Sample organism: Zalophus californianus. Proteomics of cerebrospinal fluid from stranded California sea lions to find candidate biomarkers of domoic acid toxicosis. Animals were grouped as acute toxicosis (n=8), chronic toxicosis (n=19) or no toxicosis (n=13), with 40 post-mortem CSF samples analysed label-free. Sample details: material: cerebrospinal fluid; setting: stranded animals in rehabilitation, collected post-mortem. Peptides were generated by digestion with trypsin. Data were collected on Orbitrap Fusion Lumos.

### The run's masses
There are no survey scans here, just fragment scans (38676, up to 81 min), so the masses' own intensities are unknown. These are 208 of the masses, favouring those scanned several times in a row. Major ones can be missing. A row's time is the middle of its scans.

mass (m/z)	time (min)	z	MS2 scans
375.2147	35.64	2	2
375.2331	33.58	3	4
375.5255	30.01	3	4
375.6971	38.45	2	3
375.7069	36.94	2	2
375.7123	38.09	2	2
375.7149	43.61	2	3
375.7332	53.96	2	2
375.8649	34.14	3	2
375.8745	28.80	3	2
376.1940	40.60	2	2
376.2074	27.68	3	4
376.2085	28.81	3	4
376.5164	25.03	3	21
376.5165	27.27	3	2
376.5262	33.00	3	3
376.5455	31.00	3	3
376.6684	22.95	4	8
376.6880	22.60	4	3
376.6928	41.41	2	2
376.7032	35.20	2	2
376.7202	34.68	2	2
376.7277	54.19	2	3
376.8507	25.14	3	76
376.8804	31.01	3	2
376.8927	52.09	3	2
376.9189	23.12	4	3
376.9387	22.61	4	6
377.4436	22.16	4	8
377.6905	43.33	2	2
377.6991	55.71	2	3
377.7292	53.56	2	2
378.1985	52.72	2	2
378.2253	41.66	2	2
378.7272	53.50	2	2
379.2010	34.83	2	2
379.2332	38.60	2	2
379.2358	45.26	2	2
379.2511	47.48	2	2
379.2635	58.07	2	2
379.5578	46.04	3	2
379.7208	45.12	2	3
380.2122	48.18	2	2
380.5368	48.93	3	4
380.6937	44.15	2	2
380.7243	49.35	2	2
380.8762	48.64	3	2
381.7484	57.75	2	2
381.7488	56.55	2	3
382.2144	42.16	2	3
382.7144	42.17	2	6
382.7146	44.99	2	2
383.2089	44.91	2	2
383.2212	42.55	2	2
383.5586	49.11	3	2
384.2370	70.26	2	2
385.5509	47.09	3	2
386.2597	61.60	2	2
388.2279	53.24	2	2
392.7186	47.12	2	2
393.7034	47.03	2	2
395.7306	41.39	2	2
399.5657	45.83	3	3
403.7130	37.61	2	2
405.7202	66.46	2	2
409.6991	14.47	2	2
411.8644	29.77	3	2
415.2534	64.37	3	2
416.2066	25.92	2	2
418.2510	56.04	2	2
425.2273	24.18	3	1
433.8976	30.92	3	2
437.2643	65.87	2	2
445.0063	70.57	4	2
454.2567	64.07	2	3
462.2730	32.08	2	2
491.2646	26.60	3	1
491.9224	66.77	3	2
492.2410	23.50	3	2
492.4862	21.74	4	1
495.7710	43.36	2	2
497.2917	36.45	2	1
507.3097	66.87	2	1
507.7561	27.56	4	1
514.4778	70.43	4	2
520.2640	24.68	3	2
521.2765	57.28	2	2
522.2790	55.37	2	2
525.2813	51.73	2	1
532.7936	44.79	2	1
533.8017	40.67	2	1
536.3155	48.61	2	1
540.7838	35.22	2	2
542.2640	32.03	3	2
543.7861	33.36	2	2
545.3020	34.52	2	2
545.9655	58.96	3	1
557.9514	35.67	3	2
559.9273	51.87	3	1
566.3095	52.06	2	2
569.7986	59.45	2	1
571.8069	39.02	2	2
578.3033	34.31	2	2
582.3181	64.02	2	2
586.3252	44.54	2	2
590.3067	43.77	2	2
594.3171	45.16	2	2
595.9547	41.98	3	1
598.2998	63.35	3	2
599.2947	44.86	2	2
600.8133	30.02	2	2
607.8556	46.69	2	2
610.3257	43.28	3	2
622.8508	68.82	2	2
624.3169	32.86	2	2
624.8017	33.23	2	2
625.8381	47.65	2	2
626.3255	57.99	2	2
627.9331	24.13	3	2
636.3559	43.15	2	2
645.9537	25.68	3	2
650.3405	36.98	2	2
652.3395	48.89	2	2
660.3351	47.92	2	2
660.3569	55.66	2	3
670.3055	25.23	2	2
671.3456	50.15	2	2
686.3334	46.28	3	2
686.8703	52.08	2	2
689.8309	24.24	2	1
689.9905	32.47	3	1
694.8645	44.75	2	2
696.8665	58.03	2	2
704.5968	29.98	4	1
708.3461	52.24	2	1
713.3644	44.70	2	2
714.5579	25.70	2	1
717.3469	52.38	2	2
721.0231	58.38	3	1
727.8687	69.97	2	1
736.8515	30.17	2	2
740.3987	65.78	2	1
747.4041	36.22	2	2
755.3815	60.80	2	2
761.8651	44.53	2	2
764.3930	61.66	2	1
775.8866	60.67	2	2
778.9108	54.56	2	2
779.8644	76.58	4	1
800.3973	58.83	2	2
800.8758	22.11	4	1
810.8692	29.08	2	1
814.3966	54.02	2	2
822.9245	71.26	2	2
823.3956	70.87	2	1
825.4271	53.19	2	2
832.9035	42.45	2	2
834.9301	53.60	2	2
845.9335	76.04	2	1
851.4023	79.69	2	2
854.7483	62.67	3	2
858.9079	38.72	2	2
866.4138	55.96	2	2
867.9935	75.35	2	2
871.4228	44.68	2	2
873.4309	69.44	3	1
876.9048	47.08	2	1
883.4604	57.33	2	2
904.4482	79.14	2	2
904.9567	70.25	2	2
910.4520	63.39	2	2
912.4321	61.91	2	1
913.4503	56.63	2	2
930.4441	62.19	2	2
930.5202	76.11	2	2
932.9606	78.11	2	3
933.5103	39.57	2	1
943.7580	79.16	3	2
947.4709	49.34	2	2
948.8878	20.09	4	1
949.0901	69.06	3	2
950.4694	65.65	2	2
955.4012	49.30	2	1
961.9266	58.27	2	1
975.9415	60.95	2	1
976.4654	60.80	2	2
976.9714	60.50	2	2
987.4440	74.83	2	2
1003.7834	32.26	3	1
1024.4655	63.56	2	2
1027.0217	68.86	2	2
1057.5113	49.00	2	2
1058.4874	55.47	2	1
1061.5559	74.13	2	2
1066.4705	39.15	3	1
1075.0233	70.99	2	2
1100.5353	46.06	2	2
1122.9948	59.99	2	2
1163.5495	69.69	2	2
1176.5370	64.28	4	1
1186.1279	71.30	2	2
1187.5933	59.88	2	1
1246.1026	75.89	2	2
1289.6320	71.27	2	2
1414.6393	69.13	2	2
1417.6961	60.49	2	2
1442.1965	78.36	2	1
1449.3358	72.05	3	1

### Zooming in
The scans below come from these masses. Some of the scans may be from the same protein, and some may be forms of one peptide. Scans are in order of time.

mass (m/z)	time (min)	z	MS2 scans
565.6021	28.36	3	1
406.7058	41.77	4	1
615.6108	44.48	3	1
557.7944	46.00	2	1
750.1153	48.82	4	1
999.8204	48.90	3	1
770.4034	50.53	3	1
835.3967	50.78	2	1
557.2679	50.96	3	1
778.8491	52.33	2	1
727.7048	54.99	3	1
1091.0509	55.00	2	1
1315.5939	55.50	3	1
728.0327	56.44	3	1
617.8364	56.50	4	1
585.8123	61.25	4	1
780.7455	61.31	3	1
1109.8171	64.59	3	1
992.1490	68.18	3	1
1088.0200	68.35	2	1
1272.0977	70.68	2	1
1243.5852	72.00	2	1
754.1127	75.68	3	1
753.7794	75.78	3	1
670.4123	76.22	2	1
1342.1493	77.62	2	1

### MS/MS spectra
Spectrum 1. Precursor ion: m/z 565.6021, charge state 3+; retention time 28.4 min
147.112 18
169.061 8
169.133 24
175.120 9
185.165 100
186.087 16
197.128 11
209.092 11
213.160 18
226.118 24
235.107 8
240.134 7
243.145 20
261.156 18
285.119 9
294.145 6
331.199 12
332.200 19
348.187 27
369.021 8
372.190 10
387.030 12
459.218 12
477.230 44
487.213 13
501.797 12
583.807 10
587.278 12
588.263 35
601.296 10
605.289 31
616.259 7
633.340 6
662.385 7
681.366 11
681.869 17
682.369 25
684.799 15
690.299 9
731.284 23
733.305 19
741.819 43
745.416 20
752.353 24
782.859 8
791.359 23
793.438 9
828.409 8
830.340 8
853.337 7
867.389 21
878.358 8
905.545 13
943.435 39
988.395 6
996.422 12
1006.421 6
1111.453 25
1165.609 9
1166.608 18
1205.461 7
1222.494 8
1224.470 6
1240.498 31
Assignments: 147.112 (y1); 185.165 (a2); 213.160 (b2); 243.145 (y2-H2O); 261.156 (y2); 294.145 (y5-H2O^2); 348.187 (y3); 372.190 (int. NKE); 459.218 (y4-H2O); 477.230 (y4); 487.213 (int. NKED); 587.278 (y5-H2O); 588.263 (y5-NH3); 605.289 (y5); 684.799 (y11^2); 733.305 (y12-NH3^2); 741.819 (y12^2); 752.353 (y6); 791.359 (y13^2); 828.409 (b7); 867.389 (y7); 943.435 (b8); 996.422 (y8); 1111.453 (y9); 1222.494 (y10-H2O); 1240.498 (y10)
Shortlist:
1. LVNKEDEDFQESNK - firm, 99%
Protein: Ceruloplasmin (LOC113918504, A0A6J2CL08)

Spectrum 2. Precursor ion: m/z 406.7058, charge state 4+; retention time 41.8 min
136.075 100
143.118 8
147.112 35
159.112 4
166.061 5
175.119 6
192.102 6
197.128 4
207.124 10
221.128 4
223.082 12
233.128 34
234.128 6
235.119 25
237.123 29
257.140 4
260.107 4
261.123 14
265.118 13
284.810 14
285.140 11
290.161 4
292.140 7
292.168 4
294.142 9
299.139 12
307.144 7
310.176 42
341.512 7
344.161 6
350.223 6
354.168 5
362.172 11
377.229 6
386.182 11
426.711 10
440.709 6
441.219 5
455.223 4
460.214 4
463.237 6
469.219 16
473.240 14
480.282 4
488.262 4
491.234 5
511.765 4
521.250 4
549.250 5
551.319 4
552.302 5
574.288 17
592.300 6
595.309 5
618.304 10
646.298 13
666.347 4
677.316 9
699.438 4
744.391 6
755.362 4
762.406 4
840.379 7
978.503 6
Assignments: 136.075 (imm(Y)); 147.112 (y1); 207.124 (int. HP-CO); 233.128 (a2); 235.119 (int. HP); 237.123 (y3^2); 261.123 (b2); 265.118 (int. YT); 292.140 (int. PHG); 292.168 (y2-H2O); 294.142 (b7^3); 310.176 (y2); 344.161 (b3-H2O); 362.172 (b3); 386.182 (int. TFH); 440.709 (b7^2); 460.214 (b8-H2O^2); 469.219 (b8^2); 473.240 (y3); 491.234 (b4-H2O); 574.288 (y4); 618.304 (a5); 646.298 (b5); 744.391 (y6); 755.362 (y12-NH3^2); 978.503 (y8)
Shortlist:
1. PYTFHPHGITYYK - firm, 99%
Protein: Ceruloplasmin (LOC113918504, A0A6J2CL08)

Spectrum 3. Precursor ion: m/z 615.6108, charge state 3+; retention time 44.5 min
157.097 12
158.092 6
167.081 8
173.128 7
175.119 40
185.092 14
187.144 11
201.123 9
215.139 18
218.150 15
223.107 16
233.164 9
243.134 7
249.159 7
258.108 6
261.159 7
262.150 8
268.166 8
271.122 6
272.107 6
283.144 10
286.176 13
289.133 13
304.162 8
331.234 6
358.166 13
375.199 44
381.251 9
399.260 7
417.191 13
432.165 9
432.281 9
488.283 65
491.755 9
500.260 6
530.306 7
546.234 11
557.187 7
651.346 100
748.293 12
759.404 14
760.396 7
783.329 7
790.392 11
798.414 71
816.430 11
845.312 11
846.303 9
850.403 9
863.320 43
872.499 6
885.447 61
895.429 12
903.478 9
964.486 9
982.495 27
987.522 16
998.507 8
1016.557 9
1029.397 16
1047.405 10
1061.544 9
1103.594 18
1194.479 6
Assignments: 157.097 (int. PS-CO); 158.092 (y1-NH3); 167.081 (int. PS-H2O); 175.119 (y1); 185.092 (int. PS); 258.108 (int. QE); 271.122 (b2-H2O); 272.107 (b2-NH3); 289.133 (b2); 304.162 (y2); 375.199 (y3); 417.191 (b3); 432.165 (b7^2); 488.283 (y4); 491.755 (y8^2); 546.234 (b4); 651.346 (y5); 748.293 (b6); 798.414 (y6); 845.312 (b7-H2O); 863.320 (b7); 885.447 (y7); 964.486 (y8-H2O); 982.495 (y8); 1029.397 (b9-H2O); 1047.405 (b9); 1194.479 (b10)
Shortlist:
1. C[+57.0215]KQESDDPSFYLAER - firm, 99%
Protein: Ceruloplasmin (LOC113918504, A0A6J2CL08)

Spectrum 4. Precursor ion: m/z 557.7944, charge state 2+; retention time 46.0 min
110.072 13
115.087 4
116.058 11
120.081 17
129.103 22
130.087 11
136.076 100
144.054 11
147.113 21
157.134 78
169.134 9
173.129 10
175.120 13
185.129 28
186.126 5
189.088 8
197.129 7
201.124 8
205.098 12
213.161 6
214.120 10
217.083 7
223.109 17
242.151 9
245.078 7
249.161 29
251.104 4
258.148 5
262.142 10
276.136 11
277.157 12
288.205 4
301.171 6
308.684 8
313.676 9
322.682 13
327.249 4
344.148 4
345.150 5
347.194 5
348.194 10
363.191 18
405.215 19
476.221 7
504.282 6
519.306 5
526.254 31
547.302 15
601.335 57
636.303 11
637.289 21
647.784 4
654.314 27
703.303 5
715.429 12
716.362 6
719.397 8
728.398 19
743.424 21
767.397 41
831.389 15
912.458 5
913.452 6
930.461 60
Assignments: 129.103 (y1-H2O); 130.087 (y1-NH3); 136.076 (imm(Y)); 147.113 (y1); 157.134 (a2); 185.129 (b2); 189.088 (int. TD-CO); 217.083 (int. TD); 242.151 (int. LQ); 249.161 (int. LY-CO); 262.142 (y2); 277.157 (int. LY); 348.194 (b3); 363.191 (y3); 405.215 (int. YLQ); 526.254 (y4); 636.303 (y5-H2O); 637.289 (y5-NH3); 654.314 (y5); 767.397 (y6); 912.458 (y7-H2O); 930.461 (y7)
Shortlist:
1. ALYLQYTDK - firm, 99%
Protein: Ceruloplasmin (LOC113918504, A0A6J2CL08)

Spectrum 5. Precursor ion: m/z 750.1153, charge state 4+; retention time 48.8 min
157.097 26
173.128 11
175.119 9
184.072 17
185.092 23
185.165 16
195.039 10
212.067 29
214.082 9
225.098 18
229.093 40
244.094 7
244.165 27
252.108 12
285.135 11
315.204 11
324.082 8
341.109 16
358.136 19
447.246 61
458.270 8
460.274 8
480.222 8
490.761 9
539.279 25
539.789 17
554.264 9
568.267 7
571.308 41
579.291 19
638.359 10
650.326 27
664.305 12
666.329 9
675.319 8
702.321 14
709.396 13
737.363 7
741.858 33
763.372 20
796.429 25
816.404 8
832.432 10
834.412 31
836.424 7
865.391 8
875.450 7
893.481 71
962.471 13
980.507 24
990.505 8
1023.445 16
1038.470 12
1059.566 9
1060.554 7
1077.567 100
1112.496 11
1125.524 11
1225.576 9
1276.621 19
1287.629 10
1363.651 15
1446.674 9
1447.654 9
Assignments: 157.097 (int. PS-CO); 185.092 (int. PS); 212.067 (b2-NH3); 225.098 (int. SH); 229.093 (b2); 244.094 (int. NE); 244.165 (y2); 252.108 (int. HN); 315.204 (y3); 341.109 (b3-NH3); 358.136 (b3); 447.246 (y9^2); 480.222 (int. PSASH); 490.761 (y10^2); 579.291 (int. PSASHV); 638.359 (y6); 709.396 (y7); 796.429 (y8); 893.481 (y9); 980.507 (y10); 1059.566 (y11-H2O); 1077.567 (y11)
Shortlist:
1. NNEGTYYTSVHNPLSGSVPSPSASHVAPK - good, 90%
Protein: Ceruloplasmin (LOC113918504, A0A6J2CL08)

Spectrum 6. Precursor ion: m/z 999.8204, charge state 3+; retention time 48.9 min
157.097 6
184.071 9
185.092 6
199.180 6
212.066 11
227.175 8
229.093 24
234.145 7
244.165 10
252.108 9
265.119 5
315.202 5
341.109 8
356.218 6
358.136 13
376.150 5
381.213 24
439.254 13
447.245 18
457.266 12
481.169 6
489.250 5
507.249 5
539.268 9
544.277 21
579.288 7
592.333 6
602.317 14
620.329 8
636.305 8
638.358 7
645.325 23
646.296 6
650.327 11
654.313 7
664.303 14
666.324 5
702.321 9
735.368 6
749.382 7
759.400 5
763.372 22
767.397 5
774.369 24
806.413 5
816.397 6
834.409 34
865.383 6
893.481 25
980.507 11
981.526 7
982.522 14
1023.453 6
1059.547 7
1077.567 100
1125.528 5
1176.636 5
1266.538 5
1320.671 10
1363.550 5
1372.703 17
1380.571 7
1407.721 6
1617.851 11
Same neutral mass as scan 5, in a different charge state and at about the same time. Shared peaks include that scan's b3, y2, y3, y6, y9, y9^2, y10 and y11.
Assignments: 212.066 (b2-NH3); 229.093 (b2); 244.165 (y2); 315.202 (y3); 341.109 (b3-NH3); 358.136 (b3); 381.213 (int. VPSP); 447.245 (y9^2); 579.288 (int. PSASHV); 638.358 (y6); 893.481 (y9); 980.507 (y10); 1059.547 (y11-H2O); 1077.567 (y11); 1176.636 (y12); 1266.538 (b11); 1363.550 (b12-NH3); 1380.571 (b12); 1407.721 (y15); 1617.851 (y17)
Shortlist:
1. NNEGTYYTSVHNPLSGSVPSPSASHVAPK - good, 90%
Protein: Ceruloplasmin (LOC113918504, A0A6J2CL08)

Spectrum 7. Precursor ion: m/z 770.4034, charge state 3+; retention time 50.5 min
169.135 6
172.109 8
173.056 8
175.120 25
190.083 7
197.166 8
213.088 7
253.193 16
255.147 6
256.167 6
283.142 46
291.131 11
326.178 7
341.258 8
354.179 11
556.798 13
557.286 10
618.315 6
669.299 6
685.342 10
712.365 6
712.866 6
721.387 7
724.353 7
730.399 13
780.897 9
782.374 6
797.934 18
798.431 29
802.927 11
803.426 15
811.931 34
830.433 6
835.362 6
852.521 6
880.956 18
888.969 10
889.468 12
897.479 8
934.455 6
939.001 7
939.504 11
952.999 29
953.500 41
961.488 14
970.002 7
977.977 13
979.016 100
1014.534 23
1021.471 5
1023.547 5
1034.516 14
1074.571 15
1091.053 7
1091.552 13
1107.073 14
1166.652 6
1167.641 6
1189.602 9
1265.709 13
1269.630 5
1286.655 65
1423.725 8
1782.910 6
Assignments: 169.135 (b3-H2O^2); 175.120 (y1); 557.286 (y5); 618.315 (b11^2); 685.342 (y6); 712.365 (y12^2); 712.866 (y12^2 iso1); 798.431 (y7); 934.455 (y16^2); 953.500 (b17-H2O^2); 961.488 (y8); 977.977 (y17^2); 1023.547 (b9); 1034.516 (y18^2); 1074.571 (y9); 1091.053 (y19^2); 1091.552 (y19^2 iso1); 1189.602 (y10); 1269.630 (y11-NH3); 1286.655 (y11); 1423.725 (y12)
Shortlist:
1. KLISVDTEHPDIYLQNGPNR - firm, 99%
Protein: Ceruloplasmin (LOC113918504, A0A6J2CL08)

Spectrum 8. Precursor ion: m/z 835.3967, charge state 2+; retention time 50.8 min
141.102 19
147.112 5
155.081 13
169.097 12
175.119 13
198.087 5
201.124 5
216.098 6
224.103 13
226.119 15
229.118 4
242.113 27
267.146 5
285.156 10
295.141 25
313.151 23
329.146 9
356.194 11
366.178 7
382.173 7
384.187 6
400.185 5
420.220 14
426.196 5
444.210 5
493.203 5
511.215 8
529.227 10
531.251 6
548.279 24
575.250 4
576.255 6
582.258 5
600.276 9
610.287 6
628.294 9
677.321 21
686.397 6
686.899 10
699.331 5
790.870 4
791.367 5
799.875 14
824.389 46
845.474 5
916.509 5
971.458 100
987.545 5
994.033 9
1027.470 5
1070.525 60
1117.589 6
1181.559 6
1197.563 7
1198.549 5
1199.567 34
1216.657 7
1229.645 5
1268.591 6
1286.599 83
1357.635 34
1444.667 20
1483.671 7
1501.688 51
Assignments: 141.102 (a2); 155.081 (int. PG); 169.097 (b2); 175.119 (y1); 198.087 (int. GSA-H2O); 201.124 (int. EV-CO); 216.098 (int. GSA); 224.103 (int. PGS-H2O); 226.119 (b3); 229.118 (int. EV); 242.113 (int. PGS); 285.156 (a4); 295.141 (b4-H2O); 313.151 (b4); 356.194 (a5); 366.178 (b5-H2O); 384.187 (b5); 400.185 (int. PGSAS); 420.220 (y4); 529.227 (int. PGSASE); 531.251 (y5-NH3); 548.279 (y5); 677.321 (y6); 699.331 (b8); 790.870 (y15-H2O^2); 791.367 (y15-NH3^2); 799.875 (y15^2); 824.389 (y7); 971.458 (y8); 1070.525 (y9); 1181.559 (y10-H2O); 1199.567 (y10); 1268.591 (y11-H2O); 1286.599 (y11); 1357.635 (y12); 1444.667 (y13); 1483.671 (y14-H2O); 1501.688 (y14)
Shortlist:
1. APGSASEVFFEQGSTR - firm, 99%
Protein: Ceruloplasmin (LOC113918504, A0A6J2CL08)
Further peaks fit a co-eluting peptide: AEQINQAAGEASAVLAK (2+, m/z 835.95): 147.112 (y1); 329.146 (b3); 845.474 (y9); 916.509 (y10); 987.545 (y11); 1229.645 (y13)

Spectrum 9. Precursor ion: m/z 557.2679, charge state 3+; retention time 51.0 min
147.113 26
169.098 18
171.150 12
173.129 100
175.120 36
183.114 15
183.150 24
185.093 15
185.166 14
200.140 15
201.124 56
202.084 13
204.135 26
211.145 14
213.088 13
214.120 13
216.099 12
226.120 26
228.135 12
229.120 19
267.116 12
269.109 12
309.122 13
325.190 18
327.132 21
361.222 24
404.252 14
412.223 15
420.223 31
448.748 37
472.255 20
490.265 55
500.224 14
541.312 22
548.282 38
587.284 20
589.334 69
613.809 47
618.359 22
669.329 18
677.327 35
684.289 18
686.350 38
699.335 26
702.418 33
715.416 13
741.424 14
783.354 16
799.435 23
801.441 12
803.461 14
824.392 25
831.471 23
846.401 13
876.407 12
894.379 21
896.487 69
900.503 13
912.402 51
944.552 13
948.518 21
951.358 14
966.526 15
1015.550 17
The same neutral mass as scan 8, in a different charge state and at about the same time. Shared peaks include scan 8's b2, b3, b8, y1, y4, y5, y6 and y7.
Assignments: 169.098 (b2); 175.120 (y1); 226.120 (b3); 420.223 (y4); 548.282 (y5); 677.327 (y6); 699.335 (b8); 824.392 (y7); 846.401 (b9)
Shortlist:
1. APGSASEVFFEQGSTR - firm, 99%
Protein: Ceruloplasmin (LOC113918504, A0A6J2CL08)
Further peaks fit a co-eluting peptide: ETNLDSLPLVDTHSK (3+, m/z 556.95): 147.113 (y1); 472.255 (y4); 587.284 (y5); 686.350 (y6); 799.435 (y7); 896.487 (y8)

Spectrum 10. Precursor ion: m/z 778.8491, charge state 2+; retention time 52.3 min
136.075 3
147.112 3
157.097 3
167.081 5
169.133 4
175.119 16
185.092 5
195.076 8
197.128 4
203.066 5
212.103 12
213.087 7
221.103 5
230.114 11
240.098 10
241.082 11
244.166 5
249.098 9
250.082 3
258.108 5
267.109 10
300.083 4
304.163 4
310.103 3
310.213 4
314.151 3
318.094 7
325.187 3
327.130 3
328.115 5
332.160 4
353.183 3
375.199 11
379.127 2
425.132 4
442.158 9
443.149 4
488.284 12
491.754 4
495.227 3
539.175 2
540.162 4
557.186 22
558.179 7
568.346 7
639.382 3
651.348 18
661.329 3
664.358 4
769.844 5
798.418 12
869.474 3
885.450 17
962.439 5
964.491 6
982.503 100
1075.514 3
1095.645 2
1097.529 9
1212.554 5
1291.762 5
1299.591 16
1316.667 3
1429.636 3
Against scan 3, the neutral mass is about 288.13 Da lighter. The peaks in common include that scan's y2, y3, y4, y5, y6, y7, y8 and y8^2. Moved by the same mass: scan 3's b4 to 258.108 (b2 here).
Assignments: 136.075 (imm(Y)); 157.097 (int. PS-CO); 167.081 (int. PS-H2O); 175.119 (y1); 185.092 (int. PS); 203.066 (int. SD); 213.087 (int. DP); 230.114 (a2); 240.098 (b2-H2O); 241.082 (b2-NH3); 258.108 (b2); 300.083 (int. SDD-H2O); 304.163 (y2); 314.151 (int. PSF-H2O); 318.094 (int. SDD); 327.130 (b3-H2O); 328.115 (b3-NH3); 332.160 (int. PSF); 375.199 (y3); 442.158 (b4-H2O); 488.284 (y4); 491.754 (y8^2); 495.227 (int. PSFY); 557.186 (b5-H2O); 651.348 (y5); 769.844 (prec-H2O^2); 798.418 (y6); 885.450 (y7); 964.491 (y8-H2O); 982.503 (y8); 1097.529 (y9); 1212.554 (y10); 1299.591 (y11)
Shortlist:
1. QESDDPSFYLAER - firm, 99%
Protein: Ceruloplasmin (LOC113918504, A0A6J2CL08)

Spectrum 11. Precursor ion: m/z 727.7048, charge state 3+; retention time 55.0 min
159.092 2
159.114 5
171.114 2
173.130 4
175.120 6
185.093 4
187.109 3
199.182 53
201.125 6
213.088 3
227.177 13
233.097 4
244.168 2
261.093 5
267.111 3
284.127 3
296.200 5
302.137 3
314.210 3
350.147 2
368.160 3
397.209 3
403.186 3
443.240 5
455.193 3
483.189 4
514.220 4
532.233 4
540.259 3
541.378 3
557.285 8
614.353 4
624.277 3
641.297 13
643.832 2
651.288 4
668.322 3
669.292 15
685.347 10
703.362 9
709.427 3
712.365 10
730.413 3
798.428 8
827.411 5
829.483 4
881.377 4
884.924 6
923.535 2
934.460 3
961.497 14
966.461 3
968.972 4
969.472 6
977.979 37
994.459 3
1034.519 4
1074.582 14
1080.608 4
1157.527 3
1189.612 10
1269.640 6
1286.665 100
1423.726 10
Against scan 7, this peptide measures about 128.10 Da lighter. Shared peaks include that scan's y9, y10, y11, y12, y12^2, y16^2, y17^2 and y18^2.
Assignments: 159.114 (int. SV-CO); 173.130 (int. IS-CO); 175.120 (y1); 185.093 (int. PD-CO); 187.109 (int. SV); 199.182 (a2); 201.125 (int. IS); 213.088 (int. PD); 227.177 (b2); 267.111 (int. EH); 284.127 (int. SVD-H2O); 296.200 (b3-H2O); 302.137 (int. SVD); 314.210 (b3); 350.147 (int. HPD); 368.160 (int. TEH); 403.186 (int. SVDT); 443.240 (y4); 483.189 (int. DTEH); 540.259 (y5-NH3); 557.285 (y5); 643.832 (y11^2); 668.322 (y6-NH3); 685.347 (y6); 703.362 (y12-H2O^2); 712.365 (y12^2); 798.428 (y7); 827.411 (y14^2); 884.924 (y15^2); 934.460 (y16^2); 961.497 (y8); 968.972 (y17-H2O^2); 969.472 (y17-NH3^2); 977.979 (y17^2); 1034.519 (y18^2); 1074.582 (y9); 1189.612 (y10); 1269.640 (y11-NH3); 1286.665 (y11); 1423.726 (y12)
Shortlist:
1. LISVDTEHPDIYLQNGPNR - firm, 99%
Protein: Ceruloplasmin (LOC113918504, A0A6J2CL08)

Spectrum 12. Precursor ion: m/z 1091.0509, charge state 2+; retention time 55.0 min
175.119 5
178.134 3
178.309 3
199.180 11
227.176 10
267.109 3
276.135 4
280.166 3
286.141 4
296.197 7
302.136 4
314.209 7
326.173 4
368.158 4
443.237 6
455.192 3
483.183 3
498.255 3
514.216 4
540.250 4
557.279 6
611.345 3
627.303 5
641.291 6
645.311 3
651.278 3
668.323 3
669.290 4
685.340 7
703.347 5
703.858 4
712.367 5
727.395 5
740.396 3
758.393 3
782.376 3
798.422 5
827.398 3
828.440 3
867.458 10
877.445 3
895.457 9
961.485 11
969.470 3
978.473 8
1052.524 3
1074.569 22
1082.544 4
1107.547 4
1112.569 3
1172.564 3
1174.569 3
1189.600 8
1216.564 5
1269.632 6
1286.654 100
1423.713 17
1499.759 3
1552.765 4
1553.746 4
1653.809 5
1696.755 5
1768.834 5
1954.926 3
The same neutral mass as scan 11, at another charge and at about the same time. The peaks in common include scan 11's y7, y8, y9, y10, y11, y12, y12^2 and y14^2.
Assignments: 175.119 (y1); 199.180 (a2); 227.176 (b2); 267.109 (int. EH); 296.197 (b3-H2O); 302.136 (int. SVD); 314.209 (b3); 326.173 (int. PDI); 368.158 (int. TEH); 443.237 (y4); 483.183 (int. DTEH); 540.250 (y5-NH3); 557.279 (y5); 611.345 (b6-H2O); 668.323 (y6-NH3); 685.340 (y6); 703.347 (y12-H2O^2); 703.858 (y12-NH3^2); 712.367 (y12^2); 740.396 (b7-H2O); 758.393 (b7); 798.422 (y7); 827.398 (y14^2); 867.458 (a8); 877.445 (b8-H2O); 895.457 (b8); 961.485 (y8); 969.470 (y17-NH3^2); 1074.569 (y9); 1082.544 (prec-NH3^2); 1107.547 (b10); 1172.564 (y10-NH3); 1189.600 (y10); 1269.632 (y11-NH3); 1286.654 (y11); 1423.713 (y12); 1552.765 (y13); 1653.809 (y14); 1768.834 (y15); 1954.926 (y17)
Shortlist:
1. LISVDTEHPDIYLQNGPNR - firm, 99%
Protein: Ceruloplasmin (LOC113918504, A0A6J2CL08)

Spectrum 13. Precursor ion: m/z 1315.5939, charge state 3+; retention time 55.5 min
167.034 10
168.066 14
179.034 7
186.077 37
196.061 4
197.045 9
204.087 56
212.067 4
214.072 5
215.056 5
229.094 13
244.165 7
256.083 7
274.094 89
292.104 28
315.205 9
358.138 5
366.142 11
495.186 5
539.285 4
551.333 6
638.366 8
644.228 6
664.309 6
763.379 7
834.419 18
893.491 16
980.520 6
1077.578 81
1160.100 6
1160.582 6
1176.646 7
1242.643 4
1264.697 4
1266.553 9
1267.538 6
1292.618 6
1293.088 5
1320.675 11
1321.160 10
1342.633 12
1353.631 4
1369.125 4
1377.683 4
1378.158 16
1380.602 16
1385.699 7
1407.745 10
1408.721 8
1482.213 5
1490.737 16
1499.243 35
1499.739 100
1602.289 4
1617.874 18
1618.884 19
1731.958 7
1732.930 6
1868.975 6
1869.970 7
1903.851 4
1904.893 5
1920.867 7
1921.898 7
Assignments: 168.066 (ox HexNAc-2H2O); 186.077 (ox HexNAc-H2O); 204.087 (ox HexNAc); 212.067 (b2-NH3); 229.094 (b2); 244.165 (y2); 274.094 (ox NeuAc-H2O); 292.104 (ox NeuAc); 315.205 (y3); 358.138 (b3); 366.142 (ox HexHexNAc); 539.285 (y11^2); 551.333 (y5); 638.366 (y6); 893.491 (y9); 980.520 (y10); 1077.578 (y11); 1160.100 (y23^2); 1176.646 (y12); 1266.553 (b11); 1369.125 (b27-NH3^2); 1380.602 (b12); 1407.745 (y15); 1499.243 (Y0^2); 1499.739 (Y0^2 iso1); 1617.874 (y17); 1618.884 (y17 iso1); 1868.975 (y19); 1869.970 (y19 iso1); 1903.851 (b18-NH3); 1920.867 (b18)
Shortlist:
1. NNEGTYYTSVHNPLSGSVPSPSASHVAPK with O-linked sugar of composition HexNAc1Hex1NeuAc2 (+947.323 Da) (unlocalised) - good, 90%
Protein: Ceruloplasmin (LOC113918504, A0A6J2CL08)

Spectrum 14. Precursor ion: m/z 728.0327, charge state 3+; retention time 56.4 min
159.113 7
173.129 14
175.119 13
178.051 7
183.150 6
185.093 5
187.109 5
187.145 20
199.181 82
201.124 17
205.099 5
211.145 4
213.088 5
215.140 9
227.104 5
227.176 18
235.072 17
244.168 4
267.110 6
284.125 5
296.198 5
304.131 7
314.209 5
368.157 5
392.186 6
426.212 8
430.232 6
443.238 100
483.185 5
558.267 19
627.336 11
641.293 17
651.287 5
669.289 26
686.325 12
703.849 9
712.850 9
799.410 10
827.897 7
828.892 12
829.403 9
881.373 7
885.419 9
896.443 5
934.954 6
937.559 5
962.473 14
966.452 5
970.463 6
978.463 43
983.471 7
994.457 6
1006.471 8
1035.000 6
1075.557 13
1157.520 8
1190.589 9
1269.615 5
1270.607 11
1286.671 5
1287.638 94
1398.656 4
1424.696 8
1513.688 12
Relative to scan 11, the neutral mass is about 0.98 Da heavier. Recurring here: that scan's b2, b3, y1 and y4. Moved by the same mass: scan 11's y5 to 558.267, y6 to 686.325, y7 to 799.410, y8 to 962.473, y9 to 1075.557.
Assignments: 159.113 (int. SV-CO); 173.129 (int. IS-CO); 175.119 (y1); 185.093 (int. PD-CO); 187.109 (int. SV); 199.181 (a2); 201.124 (int. IS); 213.088 (int. PD); 227.176 (b2); 267.110 (int. EH); 296.198 (b3-H2O); 314.209 (b3); 368.157 (int. TEH); 392.186 (int. DIY); 426.212 (y4-NH3); 443.238 (y4); 483.185 (int. DTEH); 558.267 (y5); 686.325 (y6); 703.849 (y12-H2O^2); 712.850 (y12^2); 799.410 (y7); 827.897 (y14^2); 885.419 (y15^2); 934.954 (y16^2); 962.473 (y8); 978.463 (y17^2); 1035.000 (y18^2); 1075.557 (y9); 1190.589 (y10); 1270.607 (y11-NH3); 1287.638 (y11); 1424.696 (y12)
Shortlist:
1. LISVDTEHPDIYLQN[+0.9840]GPNR - firm, 99%
Protein: Ceruloplasmin (LOC113918504, A0A6J2CL08)

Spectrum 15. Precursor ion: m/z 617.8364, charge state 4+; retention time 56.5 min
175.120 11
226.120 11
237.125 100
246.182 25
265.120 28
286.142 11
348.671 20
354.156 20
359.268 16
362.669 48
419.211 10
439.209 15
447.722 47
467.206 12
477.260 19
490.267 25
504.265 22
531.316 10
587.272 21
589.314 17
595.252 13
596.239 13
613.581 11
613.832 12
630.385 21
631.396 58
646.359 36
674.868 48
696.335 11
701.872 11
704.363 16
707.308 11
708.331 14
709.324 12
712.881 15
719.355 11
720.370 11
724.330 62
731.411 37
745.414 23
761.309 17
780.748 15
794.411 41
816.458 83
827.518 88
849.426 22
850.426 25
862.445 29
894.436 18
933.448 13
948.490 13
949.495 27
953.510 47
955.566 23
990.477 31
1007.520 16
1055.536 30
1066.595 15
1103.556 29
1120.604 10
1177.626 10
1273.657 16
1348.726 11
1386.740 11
Assignments: 226.120 (int. PQ); 246.182 (y2); 286.142 (int. ADV); 354.156 (b6-NH3^2); 359.268 (y3); 362.669 (b6^2); 419.211 (b7^2); 439.209 (b8-NH3^2); 447.722 (b8^2); 477.260 (y9^2); 504.265 (b9^2); 531.316 (y5); 587.272 (b5); 589.314 (b11^2); 613.581 (prec-NH3^4); 613.832 (prec-NH3^4 iso1); 630.385 (y6); 646.359 (y12^2); 674.868 (y13^2); 696.335 (a6); 701.872 (b13^2); 707.308 (b6-NH3); 724.330 (b6); 731.411 (y14^2); 745.414 (y7); 780.748 (y22^3); 816.458 (y8); 894.436 (b8); 953.510 (y9); 1007.520 (b9); 1055.536 (b20^2); 1066.595 (y10); 1103.556 (b21-NH3^2); 1120.604 (b10); 1177.626 (b11); 1348.726 (y13)
Shortlist:
1. KAEEEHLGILGPQLHADVGDIVK - firm, 99%
Protein: Ceruloplasmin (LOC113918504, A0A6J2CL08)

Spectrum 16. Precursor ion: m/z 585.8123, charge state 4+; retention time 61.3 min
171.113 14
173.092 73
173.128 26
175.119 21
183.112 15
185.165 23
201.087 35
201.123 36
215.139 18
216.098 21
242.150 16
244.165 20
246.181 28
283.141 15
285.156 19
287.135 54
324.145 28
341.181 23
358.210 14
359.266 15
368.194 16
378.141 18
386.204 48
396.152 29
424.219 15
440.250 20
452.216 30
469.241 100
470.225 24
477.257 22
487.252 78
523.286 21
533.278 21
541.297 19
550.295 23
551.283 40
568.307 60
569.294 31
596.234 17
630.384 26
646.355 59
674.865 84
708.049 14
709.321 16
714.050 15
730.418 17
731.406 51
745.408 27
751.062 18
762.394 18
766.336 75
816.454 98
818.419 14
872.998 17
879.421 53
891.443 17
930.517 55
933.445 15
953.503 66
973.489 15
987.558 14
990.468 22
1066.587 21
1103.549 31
Relative to scan 15, this peptide measures about 128.10 Da lighter. Recurring here: that scan's y7, y8, y9, y9^2, y10, y12^2, y13^2 and y14^2. Shifted by that mass: that scan's b6 to 596.234 (b5 here), b8 to 766.336 (b7 here), b9 to 879.421 (b8 here).
Assignments: 173.092 (a2); 201.087 (b2); 246.181 (y2); 283.141 (int. GPQ); 359.266 (y3); 378.141 (int. EEH-H2O); 396.152 (int. EEH); 477.257 (y9^2); 596.234 (b5); 630.384 (y6); 646.355 (y12^2); 674.865 (y13^2); 709.321 (b6); 714.050 (y20^3); 731.406 (y14^2); 745.408 (y7); 766.336 (b7); 816.454 (y8); 872.998 (y17^2); 879.421 (b8); 953.503 (y9); 1066.587 (y10)
Shortlist:
1. AEEEHLGILGPQLHADVGDIVK - firm, 99%
Protein: Ceruloplasmin (LOC113918504, A0A6J2CL08)

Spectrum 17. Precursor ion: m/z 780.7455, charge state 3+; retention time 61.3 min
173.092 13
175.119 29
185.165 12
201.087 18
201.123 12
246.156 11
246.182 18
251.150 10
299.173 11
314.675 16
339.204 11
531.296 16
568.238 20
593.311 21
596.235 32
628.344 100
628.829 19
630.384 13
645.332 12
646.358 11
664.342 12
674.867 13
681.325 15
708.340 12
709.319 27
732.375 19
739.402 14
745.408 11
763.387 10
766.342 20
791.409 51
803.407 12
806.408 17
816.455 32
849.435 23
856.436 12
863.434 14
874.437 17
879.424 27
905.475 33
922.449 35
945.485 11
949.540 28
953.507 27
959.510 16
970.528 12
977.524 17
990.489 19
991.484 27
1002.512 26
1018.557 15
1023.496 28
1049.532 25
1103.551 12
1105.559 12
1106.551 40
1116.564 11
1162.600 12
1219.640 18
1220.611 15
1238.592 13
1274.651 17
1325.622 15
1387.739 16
The same neutral mass as scan 16, in a different charge state and at about the same time. The peaks in common include scan 16's b8, y2, y6, y7, y8, y9, y12^2 and y13^2.
Assignments: 173.092 (a2); 201.087 (b2); 246.182 (y2); 339.204 (int. PQL); 568.238 (a5); 596.235 (b5); 628.829 (b12-H2O^2); 630.384 (y6); 646.358 (y12^2); 674.867 (y13^2); 681.325 (a6); 709.319 (b6); 745.408 (y7); 766.342 (b7); 816.455 (y8); 879.424 (b8); 905.475 (b17^2); 953.507 (y9); 991.484 (b19^2); 1049.532 (b10); 1274.651 (b12); 1387.739 (b13)
Shortlist:
1. AEEEHLGILGPQLHADVGDIVK - firm, 99%
Protein: Ceruloplasmin (LOC113918504, A0A6J2CL08)

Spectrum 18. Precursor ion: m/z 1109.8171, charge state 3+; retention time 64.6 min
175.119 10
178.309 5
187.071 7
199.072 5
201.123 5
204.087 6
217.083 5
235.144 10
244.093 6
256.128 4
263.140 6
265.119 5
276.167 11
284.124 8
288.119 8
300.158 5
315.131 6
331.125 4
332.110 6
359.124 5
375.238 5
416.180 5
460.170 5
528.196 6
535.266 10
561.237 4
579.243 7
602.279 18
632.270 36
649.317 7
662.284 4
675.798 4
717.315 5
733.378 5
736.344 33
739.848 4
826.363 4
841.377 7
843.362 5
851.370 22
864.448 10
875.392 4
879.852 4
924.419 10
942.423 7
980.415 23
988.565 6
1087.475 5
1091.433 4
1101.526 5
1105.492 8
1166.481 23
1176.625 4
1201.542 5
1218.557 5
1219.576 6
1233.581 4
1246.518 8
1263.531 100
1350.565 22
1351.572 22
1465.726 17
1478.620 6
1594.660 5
Assignments: 175.119 (y1); 187.071 (int. GE); 199.072 (int. SE-H2O); 201.123 (int. VT); 217.083 (int. SE); 235.144 (a2); 244.093 (int. DQ); 263.140 (b2); 265.119 (int. YT); 276.167 (y2); 284.124 (int. PGE); 288.119 (int. TGE); 300.158 (int. LDA); 315.131 (int. GEQ); 331.125 (int. DQS); 332.110 (int. SED); 375.238 (y3); 416.180 (int. TGEQ); 460.170 (int. SEDQ); 528.196 (int. PGEED); 535.266 (y4); 632.270 (y11^2); 649.317 (y5); 736.344 (y6); 841.377 (b7); 851.370 (y7); 924.419 (b8-H2O); 942.423 (b8); 980.415 (y8); 1087.475 (b9-H2O); 1091.433 (y9-H2O); 1105.492 (b9); 1166.481 (y10); 1201.542 (b10-NH3); 1218.557 (b10); 1246.518 (y11-NH3); 1263.531 (y11); 1350.565 (y12); 1351.572 (y12 iso1); 1478.620 (y13)
Shortlist:
1. VYTGEQYTYILDASEDQSPGEEDSNC[+57.0215]VTR picked at isotope +1 - firm, 98%
Protein: Ceruloplasmin (LOC113918504, A0A6J2CL08)

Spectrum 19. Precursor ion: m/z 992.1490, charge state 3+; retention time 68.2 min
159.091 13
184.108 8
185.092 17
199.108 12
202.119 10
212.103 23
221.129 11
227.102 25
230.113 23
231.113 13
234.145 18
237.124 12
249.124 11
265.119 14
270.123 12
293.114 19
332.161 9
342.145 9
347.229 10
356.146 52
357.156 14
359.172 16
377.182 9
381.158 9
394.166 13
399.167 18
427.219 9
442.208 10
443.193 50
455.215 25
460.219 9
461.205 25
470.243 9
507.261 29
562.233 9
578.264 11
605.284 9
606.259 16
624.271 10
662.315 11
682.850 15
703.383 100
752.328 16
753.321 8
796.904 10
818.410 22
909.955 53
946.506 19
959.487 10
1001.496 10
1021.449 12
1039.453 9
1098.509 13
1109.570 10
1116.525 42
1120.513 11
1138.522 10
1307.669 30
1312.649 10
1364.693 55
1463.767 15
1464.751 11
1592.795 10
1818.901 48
Assignments: 159.091 (imm(W)); 199.108 (int. PT); 202.119 (a2); 212.103 (b2-H2O); 221.129 (int. TF-CO); 227.102 (int. PE); 230.113 (b2); 231.113 (int. TF-H2O); 234.145 (y2); 237.124 (int. TY-CO); 249.124 (int. TF); 265.119 (int. TY); 293.114 (int. YE); 347.229 (y3); 356.146 (int. PEE); 359.172 (b3-H2O); 377.182 (b3); 427.219 (int. TVPE); 455.215 (int. VPEE); 460.219 (b4-H2O); 461.205 (b4-NH3); 470.243 (int. PVC[+57.0215]L); 507.261 (y4); 624.271 (b5-NH3); 682.850 (y12^2); 703.383 (y6); 752.328 (b6-H2O); 796.904 (y14^2); 818.410 (y7); 909.955 (y16^2); 946.506 (y8); 959.487 (y17^2); 1001.496 (y18-NH3^2); 1039.453 (b8-H2O); 1109.570 (y9); 1138.522 (b9-H2O); 1307.669 (y11); 1364.693 (y12); 1463.767 (y13); 1592.795 (y14); 1818.901 (y16)
Shortlist:
1. QTFTYEWTVPEEVGPTYKDPVC[+57.0215]LSK - firm, 99%
Protein: Ceruloplasmin (LOC113918504, A0A6J2CL08)

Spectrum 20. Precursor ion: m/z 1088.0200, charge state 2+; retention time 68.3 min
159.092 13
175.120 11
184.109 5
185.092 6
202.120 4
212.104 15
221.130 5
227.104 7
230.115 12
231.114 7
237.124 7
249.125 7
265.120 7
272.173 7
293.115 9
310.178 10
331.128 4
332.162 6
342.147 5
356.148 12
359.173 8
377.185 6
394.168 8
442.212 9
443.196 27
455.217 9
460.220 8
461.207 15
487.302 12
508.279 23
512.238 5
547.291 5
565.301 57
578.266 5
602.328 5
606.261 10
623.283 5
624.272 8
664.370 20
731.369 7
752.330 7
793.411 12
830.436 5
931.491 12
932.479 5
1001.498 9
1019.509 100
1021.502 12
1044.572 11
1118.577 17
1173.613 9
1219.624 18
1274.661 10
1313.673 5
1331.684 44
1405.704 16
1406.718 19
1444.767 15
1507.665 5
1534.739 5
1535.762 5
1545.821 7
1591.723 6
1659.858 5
Relative to scan 19, this peptide measures about 799.40 Da lighter. The peaks in common include scan 19's b2 and b3. Shifted by that mass: that scan's y9 to 310.178 (y2 here), y11 to 508.279 (y4 here), y12 to 565.301 (y5 here), y13 to 664.370 (y6 here), y14 to 793.411 (y7 here).
Assignments: 159.092 (imm(W)); 202.120 (a2); 212.104 (b2-H2O); 221.130 (int. TF-CO); 227.104 (int. PE); 230.115 (b2); 231.114 (int. TF-H2O); 237.124 (int. TY-CO); 249.125 (int. TF); 265.120 (int. TY); 293.115 (int. YE); 310.178 (y2); 356.148 (int. PEE); 359.173 (b3-H2O); 377.185 (b3); 455.217 (int. VPEE); 460.220 (b4-H2O); 461.207 (b4-NH3); 508.279 (y4); 512.238 (int. PEEVG); 547.291 (y5-H2O); 565.301 (y5); 623.283 (b5-H2O); 624.272 (b5-NH3); 664.370 (y6); 752.330 (b6-H2O); 793.411 (y7); 1001.498 (y9-H2O); 1019.509 (y9); 1118.577 (y10); 1219.624 (y11); 1405.704 (y12); 1406.718 (y12 iso1); 1534.739 (y13)
Shortlist:
1. QTFTYEWTVPEEVGPTYK - firm, 99%
Protein: Ceruloplasmin (LOC113918504, A0A6J2CL08)
Further peaks fit a co-eluting peptide: WNTDNTLGTEITVEDQLAR (2+, m/z 1088.53): 175.120 (y1); 487.302 (y4); 602.328 (y5); 731.369 (y6); 830.436 (y7); 931.491 (y8); 1044.572 (y9); 1173.613 (y10); 1274.661 (y11); 1331.684 (y12); 1444.767 (y13); 1545.821 (y14); 1659.858 (y15)

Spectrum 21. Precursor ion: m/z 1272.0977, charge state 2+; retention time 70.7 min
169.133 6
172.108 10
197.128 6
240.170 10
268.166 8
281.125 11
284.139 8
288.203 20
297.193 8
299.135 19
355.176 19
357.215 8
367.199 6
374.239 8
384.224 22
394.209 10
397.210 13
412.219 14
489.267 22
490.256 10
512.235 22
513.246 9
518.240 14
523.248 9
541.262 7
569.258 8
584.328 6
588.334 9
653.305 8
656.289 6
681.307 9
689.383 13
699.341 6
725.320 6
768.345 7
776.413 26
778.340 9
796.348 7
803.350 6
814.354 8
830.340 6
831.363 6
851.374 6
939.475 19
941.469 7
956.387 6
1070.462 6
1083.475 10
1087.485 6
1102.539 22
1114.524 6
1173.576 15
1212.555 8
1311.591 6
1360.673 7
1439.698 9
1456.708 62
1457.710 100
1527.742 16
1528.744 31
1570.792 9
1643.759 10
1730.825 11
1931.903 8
Assignments: 268.166 (int. PGI); 281.125 (b4-H2O); 299.135 (b4); 355.176 (int. PWA); 357.215 (y3-NH3); 374.239 (y3); 384.224 (a5); 394.209 (b5-H2O); 397.210 (int. PGIE); 412.219 (b5); 489.267 (y4); 512.235 (int. PGIED); 518.240 (int. PWAY); 523.248 (b6-H2O); 541.262 (b6); 588.334 (y5); 656.289 (b7); 689.383 (y6); 776.413 (y7); 796.348 (b9-H2O); 814.354 (b9); 939.475 (y8); 956.387 (b10-H2O); 1102.539 (y9); 1114.524 (y19-NH3^2); 1173.576 (y10); 1456.708 (y12); 1457.710 (y12 iso1)
Shortlist:
1. SGPGIEDSAC[+57.0215]IPWAYYSTVDQVK - firm, 99%
Protein: Ceruloplasmin (LOC113918504, A0A6J2CL08)

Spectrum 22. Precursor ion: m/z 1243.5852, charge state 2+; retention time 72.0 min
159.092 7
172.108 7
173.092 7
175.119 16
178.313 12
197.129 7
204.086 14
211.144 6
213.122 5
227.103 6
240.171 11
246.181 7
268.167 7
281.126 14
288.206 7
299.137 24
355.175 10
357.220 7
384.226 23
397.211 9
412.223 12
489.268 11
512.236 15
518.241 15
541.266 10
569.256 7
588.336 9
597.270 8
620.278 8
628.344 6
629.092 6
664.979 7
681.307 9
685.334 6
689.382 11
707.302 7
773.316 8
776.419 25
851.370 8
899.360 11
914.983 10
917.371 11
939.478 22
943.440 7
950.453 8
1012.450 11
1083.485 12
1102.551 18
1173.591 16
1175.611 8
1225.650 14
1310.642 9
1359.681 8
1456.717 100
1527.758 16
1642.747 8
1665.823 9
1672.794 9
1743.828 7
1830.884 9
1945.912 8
Against scan 21, the neutral mass is about 57.03 Da lighter. Shared peaks include scan 21's y4, y5, y6, y7, y8, y9, y10 and y12.
Assignments: 159.092 (imm(W)); 211.144 (int. IP); 246.181 (y2); 268.167 (int. PGI); 281.126 (b4-H2O); 299.137 (b4); 355.175 (int. PWA); 357.220 (y3-NH3); 384.226 (a5); 397.211 (int. PGIE); 412.223 (b5); 489.268 (y4); 512.236 (int. PGIED); 518.241 (int. PWAY); 541.266 (b6); 588.336 (y5); 681.307 (int. PWAYY); 689.382 (y6); 776.419 (y7); 899.360 (b10-H2O); 917.371 (b10); 939.478 (y8); 1012.450 (b11-H2O); 1102.551 (y9); 1173.591 (y10); 1359.681 (y11); 1456.717 (y12); 1672.794 (y14); 1743.828 (y15); 1830.884 (y16); 1945.912 (y17)
Shortlist:
1. SGPGIEDSACIPWAYYSTVDQVK - firm, 99%
Protein: Ceruloplasmin (LOC113918504, A0A6J2CL08)

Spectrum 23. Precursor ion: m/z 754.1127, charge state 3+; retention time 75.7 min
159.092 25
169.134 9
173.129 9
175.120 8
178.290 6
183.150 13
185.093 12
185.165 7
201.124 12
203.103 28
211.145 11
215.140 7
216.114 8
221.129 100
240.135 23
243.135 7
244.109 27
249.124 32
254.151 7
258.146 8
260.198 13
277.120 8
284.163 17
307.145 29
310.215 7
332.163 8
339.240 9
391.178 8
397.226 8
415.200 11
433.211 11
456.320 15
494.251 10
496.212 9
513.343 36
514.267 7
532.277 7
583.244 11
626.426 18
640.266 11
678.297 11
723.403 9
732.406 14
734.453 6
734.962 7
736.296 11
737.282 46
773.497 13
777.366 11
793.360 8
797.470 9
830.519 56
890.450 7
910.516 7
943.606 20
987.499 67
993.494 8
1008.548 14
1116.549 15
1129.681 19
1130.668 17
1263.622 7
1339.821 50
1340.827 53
Assignments: 159.092 (imm(W)); 173.129 (int. TV-CO); 183.150 (int. PI-CO); 185.093 (int. TT-H2O); 201.124 (int. TV); 203.103 (int. TT); 211.145 (int. PI); 215.140 (int. IE-CO); 221.129 (a2); 240.135 (int. EK-H2O); 243.135 (int. IE); 249.124 (b2); 254.151 (int. GPV); 258.146 (int. EK); 260.198 (y2); 310.215 (int. PVI); 332.163 (b3-H2O); 339.240 (int. KPI); 397.226 (int. PIW); 433.211 (b4-H2O); 456.320 (y4); 513.343 (y5); 532.277 (b5-H2O); 626.426 (y6); 773.497 (y7); 830.519 (y8); 943.606 (y9); 1129.681 (y10); 1339.821 (y12); 1340.827 (y12 iso1)
Shortlist:
1. TFTTVIEKPIWLGFLGPVIK picked at isotope +1 - firm, 99%
Protein: Ceruloplasmin (LOC113918504, A0A6J2CL08)

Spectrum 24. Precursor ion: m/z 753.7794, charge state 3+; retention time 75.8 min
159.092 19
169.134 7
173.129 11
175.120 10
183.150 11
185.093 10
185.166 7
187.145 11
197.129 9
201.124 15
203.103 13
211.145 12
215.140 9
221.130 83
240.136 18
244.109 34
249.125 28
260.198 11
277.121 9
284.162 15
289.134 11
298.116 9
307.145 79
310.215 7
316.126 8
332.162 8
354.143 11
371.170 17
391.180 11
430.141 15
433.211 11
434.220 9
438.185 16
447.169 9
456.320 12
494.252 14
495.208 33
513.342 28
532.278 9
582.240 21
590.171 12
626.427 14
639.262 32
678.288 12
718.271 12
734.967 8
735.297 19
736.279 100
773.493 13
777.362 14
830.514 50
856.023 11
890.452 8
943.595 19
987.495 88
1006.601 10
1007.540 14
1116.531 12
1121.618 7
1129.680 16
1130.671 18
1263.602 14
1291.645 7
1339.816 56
Assignments: 159.092 (imm(W)); 221.130 (a2); 249.125 (b2); 260.198 (y2); 310.215 (int. PVI); 332.162 (b3-H2O); 433.211 (b4-H2O); 456.320 (y4); 513.342 (y5); 532.278 (b5-H2O); 626.427 (y6); 773.493 (y7); 830.514 (y8); 943.595 (y9); 1129.680 (y10); 1339.816 (y12)
Shortlist:
1. TFTTVIEKPIWLGFLGPVIK - firm, 99%
Protein: Ceruloplasmin (LOC113918504, A0A6J2CL08)
Further peaks fit a co-eluting peptide: GWFEPLVEDMQR (2+, m/z 753.86): 175.120 (y1); 244.109 (b2); 391.180 (b3); 434.220 (y3); 678.288 (y5); 777.362 (y6); 987.495 (y8); 1263.602 (y10)

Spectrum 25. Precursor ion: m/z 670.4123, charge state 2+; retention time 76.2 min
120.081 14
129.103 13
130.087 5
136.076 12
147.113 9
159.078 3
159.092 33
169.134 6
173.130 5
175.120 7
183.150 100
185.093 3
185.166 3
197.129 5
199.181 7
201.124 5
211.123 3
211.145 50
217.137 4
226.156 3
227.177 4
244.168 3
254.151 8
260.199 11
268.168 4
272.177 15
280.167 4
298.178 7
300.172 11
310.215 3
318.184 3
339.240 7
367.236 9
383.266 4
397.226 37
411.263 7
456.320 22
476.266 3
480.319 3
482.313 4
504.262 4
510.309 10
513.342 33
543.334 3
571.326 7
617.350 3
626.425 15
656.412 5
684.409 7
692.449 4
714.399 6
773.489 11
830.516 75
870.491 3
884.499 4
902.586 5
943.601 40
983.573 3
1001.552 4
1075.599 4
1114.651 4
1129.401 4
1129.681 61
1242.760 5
Against scan 24, the neutral mass is about 919.51 Da lighter. Shared peaks include that scan's y2, y4, y5, y6, y7, y8, y9 and y10.
Assignments: 120.081 (imm(F)); 129.103 (y1-H2O); 130.087 (y1-NH3); 147.113 (y1); 159.092 (imm(W)); 169.134 (int. PV-CO); 183.150 (a2); 197.129 (int. PV); 211.145 (b2); 254.151 (int. GPV); 260.199 (y2); 268.168 (int. LGP); 272.177 (int. IW-CO); 300.172 (int. IW); 310.215 (int. PVI); 318.184 (int. LGF); 367.236 (int. LGPV); 397.226 (b3); 456.320 (y4); 482.313 (a4); 504.262 (int. WLGF); 510.309 (b4); 513.342 (y5); 626.425 (y6); 714.399 (b6); 773.489 (y7); 830.516 (y8); 884.499 (b8); 943.601 (y9); 1129.681 (y10); 1242.760 (y11)
Shortlist:
1. PIWLGFLGPVIK - firm, 99%
Protein: Ceruloplasmin (LOC113918504, A0A6J2CL08)

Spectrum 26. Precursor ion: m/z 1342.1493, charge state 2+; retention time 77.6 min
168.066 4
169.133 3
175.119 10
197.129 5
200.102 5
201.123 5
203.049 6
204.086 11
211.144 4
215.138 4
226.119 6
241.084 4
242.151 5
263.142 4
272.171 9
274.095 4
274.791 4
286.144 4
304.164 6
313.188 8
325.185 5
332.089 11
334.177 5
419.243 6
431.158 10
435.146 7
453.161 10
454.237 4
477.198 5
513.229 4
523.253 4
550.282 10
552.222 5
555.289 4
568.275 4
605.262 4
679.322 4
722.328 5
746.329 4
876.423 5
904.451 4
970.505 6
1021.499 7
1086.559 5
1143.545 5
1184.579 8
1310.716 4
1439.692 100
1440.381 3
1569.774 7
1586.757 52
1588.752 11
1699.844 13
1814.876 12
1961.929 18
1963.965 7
Assignments: 175.119 (y1); 197.129 (int. TL-H2O); 215.138 (int. TL); 272.171 (y2); 334.177 (b3); 419.243 (y3); 453.161 (int. YSSD); 477.198 (int. DVFD); 523.253 (int. FDIF); 550.282 (y4); 605.262 (b6-H2O); 679.322 (y5); 722.328 (b7); 876.423 (y7-NH3); 1021.499 (y8); 1184.579 (y9); 1439.692 (y12); 1586.757 (y13); 1699.844 (y14); 1814.876 (y15); 1961.929 (y16)
Shortlist:
1. GIYSSDVFDIFPGTYQTLEMFPR - firm, 99%
Protein: Ceruloplasmin (LOC113918504, A0A6J2CL08)

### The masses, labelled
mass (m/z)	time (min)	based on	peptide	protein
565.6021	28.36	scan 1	LVNKEDEDFQESNK	Ceruloplasmin (A0A6J2CL08)
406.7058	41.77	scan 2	PYTFHPHGITYYK	Ceruloplasmin (A0A6J2CL08)
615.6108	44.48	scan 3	C[+57.0215]KQESDDPSFYLAER	Ceruloplasmin (A0A6J2CL08)
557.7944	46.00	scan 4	ALYLQYTDK	Ceruloplasmin (A0A6J2CL08)
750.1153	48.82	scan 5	NNEGTYYTSVHNPLSGSVPSPSASHVAPK	Ceruloplasmin (A0A6J2CL08)
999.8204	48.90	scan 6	NNEGTYYTSVHNPLSGSVPSPSASHVAPK	Ceruloplasmin (A0A6J2CL08)
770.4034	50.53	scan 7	KLISVDTEHPDIYLQNGPNR	Ceruloplasmin (A0A6J2CL08)
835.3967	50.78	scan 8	APGSASEVFFEQGSTR	Ceruloplasmin (A0A6J2CL08)
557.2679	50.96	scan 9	APGSASEVFFEQGSTR	Ceruloplasmin (A0A6J2CL08)
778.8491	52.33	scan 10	QESDDPSFYLAER	Ceruloplasmin (A0A6J2CL08)
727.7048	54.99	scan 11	LISVDTEHPDIYLQNGPNR	Ceruloplasmin (A0A6J2CL08)
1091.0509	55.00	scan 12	LISVDTEHPDIYLQNGPNR	Ceruloplasmin (A0A6J2CL08)
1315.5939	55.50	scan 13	NNEGTYYTSVHNPLSGSVPSPSASHVAPK + O-linked sugar of composition HexNAc1Hex1NeuAc2 (+947.323 Da) (site open)	Ceruloplasmin (A0A6J2CL08)
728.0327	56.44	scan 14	LISVDTEHPDIYLQN[+0.9840]GPNR	Ceruloplasmin (A0A6J2CL08)
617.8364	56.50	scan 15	KAEEEHLGILGPQLHADVGDIVK	Ceruloplasmin (A0A6J2CL08)
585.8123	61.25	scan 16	AEEEHLGILGPQLHADVGDIVK	Ceruloplasmin (A0A6J2CL08)
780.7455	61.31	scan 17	AEEEHLGILGPQLHADVGDIVK	Ceruloplasmin (A0A6J2CL08)
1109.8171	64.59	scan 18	VYTGEQYTYILDASEDQSPGEEDSNC[+57.0215]VTR picked at isotope +1	Ceruloplasmin (A0A6J2CL08)
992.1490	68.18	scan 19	QTFTYEWTVPEEVGPTYKDPVC[+57.0215]LSK	Ceruloplasmin (A0A6J2CL08)
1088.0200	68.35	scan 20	QTFTYEWTVPEEVGPTYK	Ceruloplasmin (A0A6J2CL08)
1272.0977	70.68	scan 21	SGPGIEDSAC[+57.0215]IPWAYYSTVDQVK	Ceruloplasmin (A0A6J2CL08)
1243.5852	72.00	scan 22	SGPGIEDSACIPWAYYSTVDQVK	Ceruloplasmin (A0A6J2CL08)
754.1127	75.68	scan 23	TFTTVIEKPIWLGFLGPVIK picked at isotope +1	Ceruloplasmin (A0A6J2CL08)
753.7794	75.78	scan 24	TFTTVIEKPIWLGFLGPVIK	Ceruloplasmin (A0A6J2CL08)
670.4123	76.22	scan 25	PIWLGFLGPVIK	Ceruloplasmin (A0A6J2CL08)
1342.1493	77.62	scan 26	GIYSSDVFDIFPGTYQTLEMFPR	Ceruloplasmin (A0A6J2CL08)

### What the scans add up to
- Scans 1, 2, 3, 4, 5, 6, 7, 8, 9, 10, 11, 12, 13, 14, 15, 16, 17, 18, 19, 20, 21, 22, 23, 24, 25 and 26: 18 peptides of Ceruloplasmin (LOC113918504, A0A6J2CL08). These scans cover residues 42-61, 69-97, 115-127, 148-176, 399-414, 484-537, 606-619, 718-732, 799-821, 865-887 and 1009-1031 of its 1094 residues.